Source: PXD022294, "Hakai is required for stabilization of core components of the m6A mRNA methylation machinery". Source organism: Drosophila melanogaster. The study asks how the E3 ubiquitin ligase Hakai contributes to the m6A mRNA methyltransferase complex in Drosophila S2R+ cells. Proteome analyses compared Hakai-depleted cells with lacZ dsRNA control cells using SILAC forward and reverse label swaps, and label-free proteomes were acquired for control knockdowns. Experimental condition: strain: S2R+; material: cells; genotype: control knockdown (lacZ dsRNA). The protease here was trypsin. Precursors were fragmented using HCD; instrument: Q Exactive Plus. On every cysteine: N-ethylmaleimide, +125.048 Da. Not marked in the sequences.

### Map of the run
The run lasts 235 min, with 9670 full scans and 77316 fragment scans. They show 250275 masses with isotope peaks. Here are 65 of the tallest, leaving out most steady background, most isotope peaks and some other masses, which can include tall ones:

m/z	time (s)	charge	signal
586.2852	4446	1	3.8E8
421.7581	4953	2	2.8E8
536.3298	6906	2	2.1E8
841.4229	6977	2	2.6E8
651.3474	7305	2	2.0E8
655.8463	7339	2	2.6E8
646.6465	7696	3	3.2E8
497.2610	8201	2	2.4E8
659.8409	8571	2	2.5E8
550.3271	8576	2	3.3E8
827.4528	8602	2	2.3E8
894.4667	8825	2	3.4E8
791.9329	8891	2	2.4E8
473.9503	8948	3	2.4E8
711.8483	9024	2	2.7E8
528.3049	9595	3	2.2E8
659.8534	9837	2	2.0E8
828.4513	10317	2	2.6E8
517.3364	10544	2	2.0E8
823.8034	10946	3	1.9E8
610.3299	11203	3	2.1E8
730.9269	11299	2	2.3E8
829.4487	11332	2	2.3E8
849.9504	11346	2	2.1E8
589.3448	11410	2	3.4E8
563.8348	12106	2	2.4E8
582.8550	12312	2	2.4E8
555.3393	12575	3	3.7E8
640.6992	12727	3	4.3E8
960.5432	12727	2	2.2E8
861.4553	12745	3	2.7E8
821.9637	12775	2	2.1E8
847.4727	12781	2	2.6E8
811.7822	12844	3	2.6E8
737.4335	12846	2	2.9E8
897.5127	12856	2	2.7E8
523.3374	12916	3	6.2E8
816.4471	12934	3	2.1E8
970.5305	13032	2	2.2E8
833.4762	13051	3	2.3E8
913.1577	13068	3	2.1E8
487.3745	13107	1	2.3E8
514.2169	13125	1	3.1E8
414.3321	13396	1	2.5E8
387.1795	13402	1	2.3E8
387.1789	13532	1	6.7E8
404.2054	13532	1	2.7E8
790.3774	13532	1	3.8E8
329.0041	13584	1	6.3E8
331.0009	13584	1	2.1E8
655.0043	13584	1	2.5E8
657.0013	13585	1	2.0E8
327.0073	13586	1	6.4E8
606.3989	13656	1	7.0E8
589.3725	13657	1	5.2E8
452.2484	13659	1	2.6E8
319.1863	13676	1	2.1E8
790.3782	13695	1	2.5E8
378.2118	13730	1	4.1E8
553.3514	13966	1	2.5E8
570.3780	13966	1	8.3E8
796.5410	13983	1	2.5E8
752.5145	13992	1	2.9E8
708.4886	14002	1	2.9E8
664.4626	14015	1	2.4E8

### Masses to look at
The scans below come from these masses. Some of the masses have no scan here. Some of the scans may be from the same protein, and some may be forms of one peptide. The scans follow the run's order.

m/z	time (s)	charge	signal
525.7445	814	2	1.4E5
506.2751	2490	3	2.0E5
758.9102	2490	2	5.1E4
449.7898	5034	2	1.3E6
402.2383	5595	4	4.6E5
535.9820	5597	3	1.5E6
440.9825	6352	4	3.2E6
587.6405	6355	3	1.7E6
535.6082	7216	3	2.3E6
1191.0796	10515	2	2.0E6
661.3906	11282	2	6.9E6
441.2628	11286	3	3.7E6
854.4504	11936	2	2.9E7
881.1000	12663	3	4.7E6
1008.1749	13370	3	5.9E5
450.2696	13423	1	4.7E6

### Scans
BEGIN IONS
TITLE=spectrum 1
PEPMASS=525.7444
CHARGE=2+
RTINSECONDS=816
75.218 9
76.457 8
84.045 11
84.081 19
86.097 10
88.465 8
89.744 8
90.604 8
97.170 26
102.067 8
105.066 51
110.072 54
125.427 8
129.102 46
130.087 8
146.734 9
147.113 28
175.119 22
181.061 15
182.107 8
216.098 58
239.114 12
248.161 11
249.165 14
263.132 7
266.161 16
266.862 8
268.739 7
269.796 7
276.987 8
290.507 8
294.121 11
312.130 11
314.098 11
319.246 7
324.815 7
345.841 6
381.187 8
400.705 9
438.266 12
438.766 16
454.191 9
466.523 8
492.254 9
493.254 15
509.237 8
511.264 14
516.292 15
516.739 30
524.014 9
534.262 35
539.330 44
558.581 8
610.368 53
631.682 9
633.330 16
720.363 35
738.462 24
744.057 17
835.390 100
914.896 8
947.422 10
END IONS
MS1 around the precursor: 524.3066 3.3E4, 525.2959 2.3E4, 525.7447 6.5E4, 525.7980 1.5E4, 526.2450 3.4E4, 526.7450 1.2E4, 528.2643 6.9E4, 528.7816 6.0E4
Proposed sequence: SQDSVNSGTR
Reliability: strong, 90%
Source protein: Dynactin subunit 1 (DCTN1-p150, P13496)
Identified fragments: [(84.045, "Imm-Q-NH3"), (175.119, "y1"), (216.098, "b2"), (314.098, "b3-NH3"), (516.739, "p-H2O(2+)"), (534.262, "y5"), (633.330, "y6"), (720.363, "y7"), (835.390, "y8")]

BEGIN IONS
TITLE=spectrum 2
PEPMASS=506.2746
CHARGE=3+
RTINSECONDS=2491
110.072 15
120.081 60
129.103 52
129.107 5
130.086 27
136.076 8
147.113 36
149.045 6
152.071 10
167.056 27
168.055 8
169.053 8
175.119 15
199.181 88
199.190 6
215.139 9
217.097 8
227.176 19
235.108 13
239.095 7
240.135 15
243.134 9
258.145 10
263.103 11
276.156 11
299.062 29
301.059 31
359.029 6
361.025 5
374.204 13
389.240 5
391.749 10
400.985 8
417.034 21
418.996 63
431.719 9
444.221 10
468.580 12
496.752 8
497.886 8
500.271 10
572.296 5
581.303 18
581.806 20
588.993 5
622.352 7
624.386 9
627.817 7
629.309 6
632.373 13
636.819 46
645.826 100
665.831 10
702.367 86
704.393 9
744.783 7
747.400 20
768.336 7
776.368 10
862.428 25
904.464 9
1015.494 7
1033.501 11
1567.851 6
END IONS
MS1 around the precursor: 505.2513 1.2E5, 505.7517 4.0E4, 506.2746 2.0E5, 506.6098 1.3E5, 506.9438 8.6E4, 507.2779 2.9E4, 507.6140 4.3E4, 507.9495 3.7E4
Proposed sequence: IIEKEKEEELEK
Reliability: very strong, 99%
Source protein: Proteasome subunit alpha type-7-1 (Prosalpha4, P22769)
Identified fragments: [(129.103, "y1-H2O"), (130.086, "y1-NH3"), (147.113, "y1"), (199.181, "a2"), (215.139, "IE-CO internal"), (227.176, "b2"), (243.134, "IE internal"), (258.145, "y2-H2O"), (276.156, "y2"), (389.240, "y3"), (444.221, "y7-NH3(2+)"), (468.580, "y11(3+)"), (500.271, "b8(2+)"), (572.296, "y9-H2O(2+)"), (581.303, "y9(2+)"), (581.806, "y9(2+) 13C"), (629.309, "y5-H2O"), (636.819, "y10-H2O(2+)"), (645.826, "y10(2+)"), (702.367, "y11(2+)"), (776.368, "y6"), (904.464, "y7"), (1015.494, "y8-H2O"), (1033.501, "y8")]

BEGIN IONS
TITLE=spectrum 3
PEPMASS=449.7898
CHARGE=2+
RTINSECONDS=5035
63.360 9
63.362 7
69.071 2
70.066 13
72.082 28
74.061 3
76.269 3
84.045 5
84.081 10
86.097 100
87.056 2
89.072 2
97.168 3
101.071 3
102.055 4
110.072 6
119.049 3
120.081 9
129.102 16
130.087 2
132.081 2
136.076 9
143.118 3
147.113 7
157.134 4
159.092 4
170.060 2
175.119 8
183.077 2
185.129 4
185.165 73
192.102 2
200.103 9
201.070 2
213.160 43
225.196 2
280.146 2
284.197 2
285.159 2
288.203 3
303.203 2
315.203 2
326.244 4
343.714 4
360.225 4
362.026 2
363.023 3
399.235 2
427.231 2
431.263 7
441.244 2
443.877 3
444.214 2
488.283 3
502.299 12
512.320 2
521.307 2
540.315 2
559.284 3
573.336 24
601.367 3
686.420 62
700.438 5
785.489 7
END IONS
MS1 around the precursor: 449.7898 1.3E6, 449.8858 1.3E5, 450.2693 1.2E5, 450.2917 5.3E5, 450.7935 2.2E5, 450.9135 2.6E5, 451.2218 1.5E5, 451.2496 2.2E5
Proposed sequence: IVLAAAGGVK
Reliability: very strong, 99%
Source protein: Mitochondrial-processing peptidase subunit beta (UQCR-C1, Q9VFF0)
Identified fragments: [(72.082, "Imm-V"), (84.081, "Imm-K-NH3"), (86.097, "Imm-L/I"), (129.102, "y1-H2O"), (130.087, "y1-NH3"), (147.113, "y1"), (157.134, "LA-CO internal"), (185.129, "LA internal"), (185.165, "a2"), (200.103, "AAG internal"), (213.160, "b2"), (284.197, "VLA internal"), (303.203, "y3"), (326.244, "b3"), (343.714, "y8(2+)"), (360.225, "y4"), (431.263, "y5"), (502.299, "y6"), (573.336, "y7"), (686.420, "y8"), (785.489, "y9")]

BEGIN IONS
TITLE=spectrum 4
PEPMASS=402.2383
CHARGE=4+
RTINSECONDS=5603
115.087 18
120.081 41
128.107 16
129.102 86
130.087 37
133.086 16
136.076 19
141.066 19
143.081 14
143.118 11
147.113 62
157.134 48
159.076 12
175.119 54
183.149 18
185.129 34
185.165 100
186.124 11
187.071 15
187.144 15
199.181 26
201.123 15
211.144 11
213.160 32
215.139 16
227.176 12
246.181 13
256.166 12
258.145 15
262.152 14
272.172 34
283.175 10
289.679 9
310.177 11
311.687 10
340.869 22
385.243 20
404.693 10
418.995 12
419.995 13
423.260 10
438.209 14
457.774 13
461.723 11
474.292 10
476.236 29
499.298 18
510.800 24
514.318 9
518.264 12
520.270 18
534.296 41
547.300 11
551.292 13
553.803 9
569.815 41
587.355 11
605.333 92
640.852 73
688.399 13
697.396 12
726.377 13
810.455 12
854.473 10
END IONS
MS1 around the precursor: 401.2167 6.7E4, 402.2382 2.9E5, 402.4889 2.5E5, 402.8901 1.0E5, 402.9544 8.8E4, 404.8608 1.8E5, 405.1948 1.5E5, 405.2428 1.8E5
Against scan 3, this peptide measures about 707.36 Da heavier. The peaks in common include that scan's b2 and y1. Shifted by that mass, divided by the ion's charge: that scan's y8(2+) to 697.396 (y14(2+) here).
Proposed sequence: IVLAAAGGVKHDDLVK
Reliability: very strong, 99%
Source protein: Mitochondrial-processing peptidase subunit beta (UQCR-C1, Q9VFF0)
Identified fragments: [(129.102, "y1-H2O"), (130.087, "y1-NH3"), (147.113, "y1"), (185.165, "a2"), (213.160, "b2"), (246.181, "y2"), (256.166, "LAA internal"), (474.292, "y4"), (534.296, "y10(2+)"), (569.815, "y11(2+)"), (605.333, "y12(2+)"), (640.852, "y13(2+)"), (697.396, "y14(2+)"), (726.377, "y6"), (854.473, "y7")]

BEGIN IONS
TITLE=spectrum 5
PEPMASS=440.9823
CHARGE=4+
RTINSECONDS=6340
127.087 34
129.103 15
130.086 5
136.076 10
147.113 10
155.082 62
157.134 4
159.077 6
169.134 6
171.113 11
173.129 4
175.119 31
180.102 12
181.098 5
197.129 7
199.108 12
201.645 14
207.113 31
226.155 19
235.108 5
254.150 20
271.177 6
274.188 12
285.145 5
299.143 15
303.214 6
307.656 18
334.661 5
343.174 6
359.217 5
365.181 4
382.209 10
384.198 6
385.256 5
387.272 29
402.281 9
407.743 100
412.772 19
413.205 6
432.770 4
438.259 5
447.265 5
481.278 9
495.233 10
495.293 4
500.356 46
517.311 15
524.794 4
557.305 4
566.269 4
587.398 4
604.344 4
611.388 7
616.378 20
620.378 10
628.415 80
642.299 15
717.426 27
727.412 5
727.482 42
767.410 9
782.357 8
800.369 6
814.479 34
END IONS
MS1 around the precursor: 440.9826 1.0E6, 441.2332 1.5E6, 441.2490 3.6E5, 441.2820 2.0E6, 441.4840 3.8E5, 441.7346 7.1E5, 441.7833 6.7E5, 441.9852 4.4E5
Proposed sequence: ATHGQFASFPTVDVKR
Reliability: very strong, 99%
Source protein: Dynactin subunit 1 (DCTN1-p150, P13496)
Identified fragments: [(155.082, "b2-H2O"), (175.119, "y1"), (201.645, "y3(2+)"), (303.214, "y2"), (359.217, "y6(2+)"), (385.256, "y3-NH3"), (402.281, "y3"), (407.743, "y7(2+)"), (413.205, "PTVD internal"), (481.278, "y8(2+)"), (495.233, "b5"), (517.311, "y4"), (524.794, "y9(2+)"), (616.378, "y5"), (642.299, "b6"), (717.426, "y6"), (782.357, "b8-H2O"), (800.369, "b8"), (814.479, "y7")]

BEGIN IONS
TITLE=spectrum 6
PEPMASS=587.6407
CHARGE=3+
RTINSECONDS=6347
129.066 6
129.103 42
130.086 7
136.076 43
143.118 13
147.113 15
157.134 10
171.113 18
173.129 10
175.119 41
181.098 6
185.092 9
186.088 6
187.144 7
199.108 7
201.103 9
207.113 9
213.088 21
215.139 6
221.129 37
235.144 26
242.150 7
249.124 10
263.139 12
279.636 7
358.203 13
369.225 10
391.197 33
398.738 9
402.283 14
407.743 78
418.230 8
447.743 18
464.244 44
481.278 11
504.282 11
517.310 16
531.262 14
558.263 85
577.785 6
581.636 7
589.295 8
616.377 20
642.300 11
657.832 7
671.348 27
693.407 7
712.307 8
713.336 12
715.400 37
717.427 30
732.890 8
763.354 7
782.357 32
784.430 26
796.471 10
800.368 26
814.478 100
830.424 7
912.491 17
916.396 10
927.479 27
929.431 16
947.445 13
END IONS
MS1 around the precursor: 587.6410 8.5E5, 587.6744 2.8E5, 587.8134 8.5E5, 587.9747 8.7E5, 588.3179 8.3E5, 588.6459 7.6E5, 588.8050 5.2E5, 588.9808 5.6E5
The same neutral mass as scan 5, in a different charge state and at about the same time. Shared peaks include that scan's y1, y3, y4, y5, y6, y7, y7(2+) and y8(2+).
Proposed sequence: ATHGQFASFPTVDVKR
Reliability: very strong, 99%
Source protein: Dynactin subunit 1 (DCTN1-p150, P13496)
Identified fragments: [(175.119, "y1"), (398.738, "y7-H2O(2+)"), (402.283, "y3"), (407.743, "y7(2+)"), (481.278, "y8(2+)"), (517.310, "y4"), (581.636, "p-H2O(3+)"), (616.377, "y5"), (642.300, "b6"), (713.336, "b7"), (717.427, "y6"), (782.357, "b8-H2O"), (796.471, "y7-H2O"), (800.368, "b8"), (814.478, "y7"), (929.431, "b9-H2O"), (947.445, "b9")]

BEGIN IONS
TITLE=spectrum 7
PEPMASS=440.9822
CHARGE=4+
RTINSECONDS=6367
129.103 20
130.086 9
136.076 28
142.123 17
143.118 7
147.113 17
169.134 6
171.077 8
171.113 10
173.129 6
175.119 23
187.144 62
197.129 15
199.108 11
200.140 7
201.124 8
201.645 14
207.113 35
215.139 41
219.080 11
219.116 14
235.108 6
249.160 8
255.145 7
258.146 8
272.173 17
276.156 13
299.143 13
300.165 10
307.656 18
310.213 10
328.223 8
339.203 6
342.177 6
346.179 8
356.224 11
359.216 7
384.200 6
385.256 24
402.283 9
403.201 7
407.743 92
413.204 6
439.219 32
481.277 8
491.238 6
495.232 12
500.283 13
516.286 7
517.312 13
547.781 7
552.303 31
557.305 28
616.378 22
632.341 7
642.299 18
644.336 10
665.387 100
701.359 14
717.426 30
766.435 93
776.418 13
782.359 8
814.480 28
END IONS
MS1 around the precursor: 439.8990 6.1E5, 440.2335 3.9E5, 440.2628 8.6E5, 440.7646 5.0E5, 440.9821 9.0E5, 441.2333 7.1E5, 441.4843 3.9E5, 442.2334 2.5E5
Same precursor as scan 5 and at about the same time. Recurring here: that scan's y3(2+), y4, y5, y6, y6(2+), y7, y7(2+) and y8(2+).
Proposed sequence: ATHGQFASFPTVDVKR
Reliability: very strong, 99%
Source protein: Dynactin subunit 1 (DCTN1-p150, P13496)
Identified fragments: [(175.119, "y1"), (201.645, "y3(2+)"), (346.179, "FPT internal"), (359.216, "y6(2+)"), (385.256, "y3-NH3"), (402.283, "y3"), (403.201, "ASFP internal"), (407.743, "y7(2+)"), (413.204, "PTVD internal"), (481.277, "y8(2+)"), (495.232, "b5"), (500.283, "y4-NH3"), (516.286, "y9-NH3(2+)"), (517.312, "y4"), (616.378, "y5"), (642.299, "b6"), (717.426, "y6"), (782.359, "b8-H2O"), (814.480, "y7")]

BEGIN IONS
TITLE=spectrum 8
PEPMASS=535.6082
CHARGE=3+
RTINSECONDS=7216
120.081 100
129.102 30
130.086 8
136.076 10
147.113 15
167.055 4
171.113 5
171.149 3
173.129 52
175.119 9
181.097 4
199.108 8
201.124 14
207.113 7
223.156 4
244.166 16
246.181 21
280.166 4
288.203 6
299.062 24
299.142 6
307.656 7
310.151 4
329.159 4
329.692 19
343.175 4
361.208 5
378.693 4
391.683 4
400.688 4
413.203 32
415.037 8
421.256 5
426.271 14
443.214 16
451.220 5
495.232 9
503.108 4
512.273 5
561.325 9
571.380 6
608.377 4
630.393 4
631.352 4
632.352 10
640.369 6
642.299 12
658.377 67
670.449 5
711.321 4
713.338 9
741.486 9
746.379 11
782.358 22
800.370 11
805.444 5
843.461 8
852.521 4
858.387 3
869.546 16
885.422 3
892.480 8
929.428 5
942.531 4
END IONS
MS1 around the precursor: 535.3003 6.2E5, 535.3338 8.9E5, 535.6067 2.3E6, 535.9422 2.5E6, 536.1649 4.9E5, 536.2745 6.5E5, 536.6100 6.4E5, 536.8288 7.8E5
Against scan 7, this peptide measures about 156.10 Da lighter. Shared peaks include that scan's b5 and b6. Shifted by that mass, divided by the ion's charge: that scan's y3 to 246.181 (y2 here), y4 to 361.208 (y3 here), y6 to 561.325 (y5 here), y7 to 658.377 (y6 here), y7(2+) to 329.692 (y6(2+) here).
Proposed sequence: ATHGQFASFPTVDVK
Reliability: very strong, 99%
Source protein: Dynactin subunit 1 (DCTN1-p150, P13496)
Identified fragments: [(120.081, "Imm-F"), (129.102, "y1-H2O"), (130.086, "y1-NH3"), (147.113, "y1"), (171.113, "PT-CO internal"), (173.129, "TV-CO internal"), (181.097, "PT-H2O internal"), (199.108, "PT internal"), (201.124, "TV internal"), (246.181, "y2"), (310.151, "b3"), (329.692, "y6(2+)"), (361.208, "y3"), (391.683, "b8-H2O(2+)"), (400.688, "b8(2+)"), (413.203, "PTVD internal"), (495.232, "b5"), (512.273, "PTVDV internal"), (561.325, "y5"), (640.369, "y6-H2O"), (642.299, "b6"), (658.377, "y6"), (713.338, "b7"), (782.358, "b8-H2O"), (800.370, "b8"), (805.444, "y7"), (892.480, "y8"), (929.428, "b9-H2O")]
Another precursor seems to contribute: HGLIPNLLDSGSKPR [z=3] - y1 175.119, b4 421.256, y6 631.352, b6 632.352, y7 746.379

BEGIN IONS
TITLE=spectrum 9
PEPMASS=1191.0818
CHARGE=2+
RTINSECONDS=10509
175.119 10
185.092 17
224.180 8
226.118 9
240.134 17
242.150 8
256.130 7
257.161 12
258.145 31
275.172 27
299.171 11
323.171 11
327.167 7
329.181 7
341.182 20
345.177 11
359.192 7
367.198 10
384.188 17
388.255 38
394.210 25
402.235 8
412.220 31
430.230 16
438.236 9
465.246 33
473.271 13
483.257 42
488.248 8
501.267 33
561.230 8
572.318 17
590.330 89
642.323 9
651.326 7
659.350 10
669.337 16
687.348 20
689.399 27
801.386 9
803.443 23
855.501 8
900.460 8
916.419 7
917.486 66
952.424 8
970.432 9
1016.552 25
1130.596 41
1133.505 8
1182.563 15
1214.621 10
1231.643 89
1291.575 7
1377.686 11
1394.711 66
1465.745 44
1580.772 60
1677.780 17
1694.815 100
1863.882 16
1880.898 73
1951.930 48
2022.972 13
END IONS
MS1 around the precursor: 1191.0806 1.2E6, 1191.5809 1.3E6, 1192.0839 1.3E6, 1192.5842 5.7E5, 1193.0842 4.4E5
Proposed sequence: none found

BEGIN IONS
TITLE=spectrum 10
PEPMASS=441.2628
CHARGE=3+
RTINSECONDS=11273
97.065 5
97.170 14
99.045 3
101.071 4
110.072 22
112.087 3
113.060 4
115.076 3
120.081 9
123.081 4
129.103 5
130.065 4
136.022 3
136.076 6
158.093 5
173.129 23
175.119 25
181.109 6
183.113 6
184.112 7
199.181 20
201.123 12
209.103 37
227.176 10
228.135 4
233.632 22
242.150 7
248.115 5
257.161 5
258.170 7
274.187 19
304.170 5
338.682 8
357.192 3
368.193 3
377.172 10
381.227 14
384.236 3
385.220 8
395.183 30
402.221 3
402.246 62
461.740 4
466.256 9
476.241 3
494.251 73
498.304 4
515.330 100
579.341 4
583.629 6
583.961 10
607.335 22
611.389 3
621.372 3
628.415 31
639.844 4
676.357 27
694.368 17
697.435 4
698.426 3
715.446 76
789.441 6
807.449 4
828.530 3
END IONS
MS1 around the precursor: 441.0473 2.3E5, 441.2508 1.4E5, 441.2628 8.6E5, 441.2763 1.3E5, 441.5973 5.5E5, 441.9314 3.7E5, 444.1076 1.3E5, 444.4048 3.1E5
Proposed sequence: HAWVLSLLQVR
Reliability: very strong, 99%
Source protein: Dynactin subunit 1 (DCTN1-p150, P13496)
Identified fragments: [(101.071, "Imm-Q"), (110.072, "Imm-H"), (112.087, "Imm-R-NH3"), (158.093, "y1-NH3"), (173.129, "LS-CO internal"), (175.119, "y1"), (181.109, "a2"), (183.113, "LS-H2O internal"), (199.181, "LL-CO internal"), (201.123, "LS internal"), (209.103, "b2"), (227.176, "LL internal"), (228.135, "QV internal"), (242.150, "LQ internal"), (257.161, "y2-NH3"), (258.170, "y4(2+)"), (274.187, "y2"), (304.170, "b5(2+)"), (338.682, "b6-H2O(2+)"), (357.192, "AWV internal"), (377.172, "b3-H2O"), (384.236, "y3-H2O"), (385.220, "y3-NH3"), (395.183, "b3"), (402.246, "y3"), (466.256, "a4"), (476.241, "b4-H2O"), (494.251, "b4"), (498.304, "y4-NH3"), (515.330, "y4"), (579.341, "a5"), (607.335, "b5"), (611.389, "y5-NH3"), (628.415, "y5"), (676.357, "b6-H2O"), (694.368, "b6"), (697.435, "y6-H2O"), (698.426, "y6-NH3"), (715.446, "y6"), (789.441, "b7-H2O"), (807.449, "b7"), (828.530, "y7")]

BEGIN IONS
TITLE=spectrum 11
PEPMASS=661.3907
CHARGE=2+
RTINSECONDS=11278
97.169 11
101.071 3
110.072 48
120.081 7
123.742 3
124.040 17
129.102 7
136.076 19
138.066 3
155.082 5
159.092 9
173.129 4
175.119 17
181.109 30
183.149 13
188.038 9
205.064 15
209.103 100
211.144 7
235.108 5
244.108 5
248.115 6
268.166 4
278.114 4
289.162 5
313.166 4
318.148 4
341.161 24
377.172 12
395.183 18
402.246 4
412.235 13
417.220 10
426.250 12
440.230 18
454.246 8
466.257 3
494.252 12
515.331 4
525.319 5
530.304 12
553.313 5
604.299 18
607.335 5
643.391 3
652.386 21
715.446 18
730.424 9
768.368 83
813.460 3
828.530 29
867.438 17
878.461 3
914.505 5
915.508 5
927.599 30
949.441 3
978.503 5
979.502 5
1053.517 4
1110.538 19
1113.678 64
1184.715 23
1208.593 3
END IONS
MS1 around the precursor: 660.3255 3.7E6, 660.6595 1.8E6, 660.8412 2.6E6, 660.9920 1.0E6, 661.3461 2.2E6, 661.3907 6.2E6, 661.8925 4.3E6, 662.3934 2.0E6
The same neutral mass as scan 10, at another charge and at about the same time. Shared peaks include that scan's b3, b4, b5, y1, y3, y4, y6 and y7.
Proposed sequence: HAWVLSLLQVR
Reliability: very strong, 99%
Source protein: Dynactin subunit 1 (DCTN1-p150, P13496)
Identified fragments: [(101.071, "Imm-Q"), (110.072, "Imm-H"), (159.092, "Imm-W"), (175.119, "y1"), (181.109, "a2"), (209.103, "b2"), (377.172, "b3-H2O"), (395.183, "b3"), (402.246, "y3"), (466.257, "a4"), (494.252, "b4"), (515.331, "y4"), (607.335, "b5"), (652.386, "p-H2O(2+)"), (715.446, "y6"), (828.530, "y7"), (927.599, "y8"), (1113.678, "y9"), (1184.715, "y10")]

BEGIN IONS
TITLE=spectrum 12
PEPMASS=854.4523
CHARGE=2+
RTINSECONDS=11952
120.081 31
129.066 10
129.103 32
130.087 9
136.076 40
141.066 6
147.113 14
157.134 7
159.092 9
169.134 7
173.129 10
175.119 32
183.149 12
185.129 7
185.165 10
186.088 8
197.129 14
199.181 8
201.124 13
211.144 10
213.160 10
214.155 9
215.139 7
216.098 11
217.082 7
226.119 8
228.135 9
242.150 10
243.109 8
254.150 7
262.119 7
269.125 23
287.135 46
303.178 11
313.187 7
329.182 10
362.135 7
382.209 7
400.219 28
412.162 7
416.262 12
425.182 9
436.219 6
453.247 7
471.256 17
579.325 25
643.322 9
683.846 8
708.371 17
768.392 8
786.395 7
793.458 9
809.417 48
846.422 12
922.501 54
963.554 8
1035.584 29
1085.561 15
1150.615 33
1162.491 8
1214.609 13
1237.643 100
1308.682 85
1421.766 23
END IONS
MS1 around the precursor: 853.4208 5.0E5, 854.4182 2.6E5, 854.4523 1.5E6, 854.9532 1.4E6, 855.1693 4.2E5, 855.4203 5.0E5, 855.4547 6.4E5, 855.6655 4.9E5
Proposed sequence: ASQLASDILTEYLQR
Reliability: very strong, 99%
Source protein: Dynactin subunit 1 (DCTN1-p150, P13496)
Identified fragments: [(136.076, "Imm-Y"), (141.066, "b2-H2O"), (157.134, "LA-CO internal"), (175.119, "y1"), (185.129, "LA internal"), (197.129, "LT-H2O internal"), (214.155, "QL-CO internal"), (215.139, "LT internal"), (216.098, "SQ internal"), (242.150, "QL internal"), (269.125, "b3-H2O"), (287.135, "b3"), (303.178, "y2"), (313.187, "QLA internal"), (329.182, "SQL internal"), (382.209, "b4-H2O"), (400.219, "b4"), (416.262, "y3"), (453.247, "b5-H2O"), (471.256, "b5"), (579.325, "y4"), (708.371, "y5"), (768.392, "b8-H2O"), (786.395, "b8"), (809.417, "y6"), (922.501, "y7"), (1035.584, "y8"), (1150.615, "y9"), (1237.643, "y10"), (1308.682, "y11"), (1421.766, "y12")]

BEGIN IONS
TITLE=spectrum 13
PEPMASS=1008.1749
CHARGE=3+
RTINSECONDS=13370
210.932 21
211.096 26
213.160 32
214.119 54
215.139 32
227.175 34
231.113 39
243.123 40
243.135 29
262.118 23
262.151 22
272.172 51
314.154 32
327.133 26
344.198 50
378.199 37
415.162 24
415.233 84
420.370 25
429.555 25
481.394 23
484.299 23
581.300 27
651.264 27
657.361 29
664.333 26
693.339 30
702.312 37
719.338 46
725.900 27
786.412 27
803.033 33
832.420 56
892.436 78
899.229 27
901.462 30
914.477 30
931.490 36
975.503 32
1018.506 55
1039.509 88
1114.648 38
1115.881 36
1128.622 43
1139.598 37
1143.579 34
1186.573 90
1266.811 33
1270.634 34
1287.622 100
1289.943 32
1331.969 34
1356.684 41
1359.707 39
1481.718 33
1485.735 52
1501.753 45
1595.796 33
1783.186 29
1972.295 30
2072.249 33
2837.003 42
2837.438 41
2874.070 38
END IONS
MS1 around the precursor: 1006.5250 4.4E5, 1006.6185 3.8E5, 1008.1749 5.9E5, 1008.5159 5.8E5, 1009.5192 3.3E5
Proposed sequence: none found

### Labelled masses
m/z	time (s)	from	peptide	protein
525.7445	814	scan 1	SQDSVNSGTR	DCTN1-p150
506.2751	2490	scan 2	IIEKEKEEELEK	Prosalpha4
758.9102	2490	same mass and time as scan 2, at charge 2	IIEKEKEEELEK	Prosalpha4
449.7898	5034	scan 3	IVLAAAGGVK	UQCR-C1
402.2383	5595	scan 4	IVLAAAGGVKHDDLVK	UQCR-C1
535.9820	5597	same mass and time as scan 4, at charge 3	IVLAAAGGVKHDDLVK	UQCR-C1
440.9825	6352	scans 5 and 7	ATHGQFASFPTVDVKR	DCTN1-p150
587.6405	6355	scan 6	ATHGQFASFPTVDVKR	DCTN1-p150
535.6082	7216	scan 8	ATHGQFASFPTVDVK	DCTN1-p150
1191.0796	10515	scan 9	unknown	-
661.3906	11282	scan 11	HAWVLSLLQVR	DCTN1-p150
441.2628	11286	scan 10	HAWVLSLLQVR	DCTN1-p150
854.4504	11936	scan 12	ASQLASDILTEYLQR	DCTN1-p150
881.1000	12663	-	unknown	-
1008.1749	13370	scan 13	unknown	-
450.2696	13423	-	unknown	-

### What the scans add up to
- Scans 1, 5, 6, 7, 8, 10, 11 and 12: 5 peptides of Dynactin subunit 1 (DCTN1-p150, P13496). These scans cover residues 1184-1204, 1227-1241 and 1246-1261 of its 1265 residues.
- Scans 3 and 4: 2 peptides of Mitochondrial-processing peptidase subunit beta (UQCR-C1, Q9VFF0). These scans cover residues 222-237 of its 470 residues.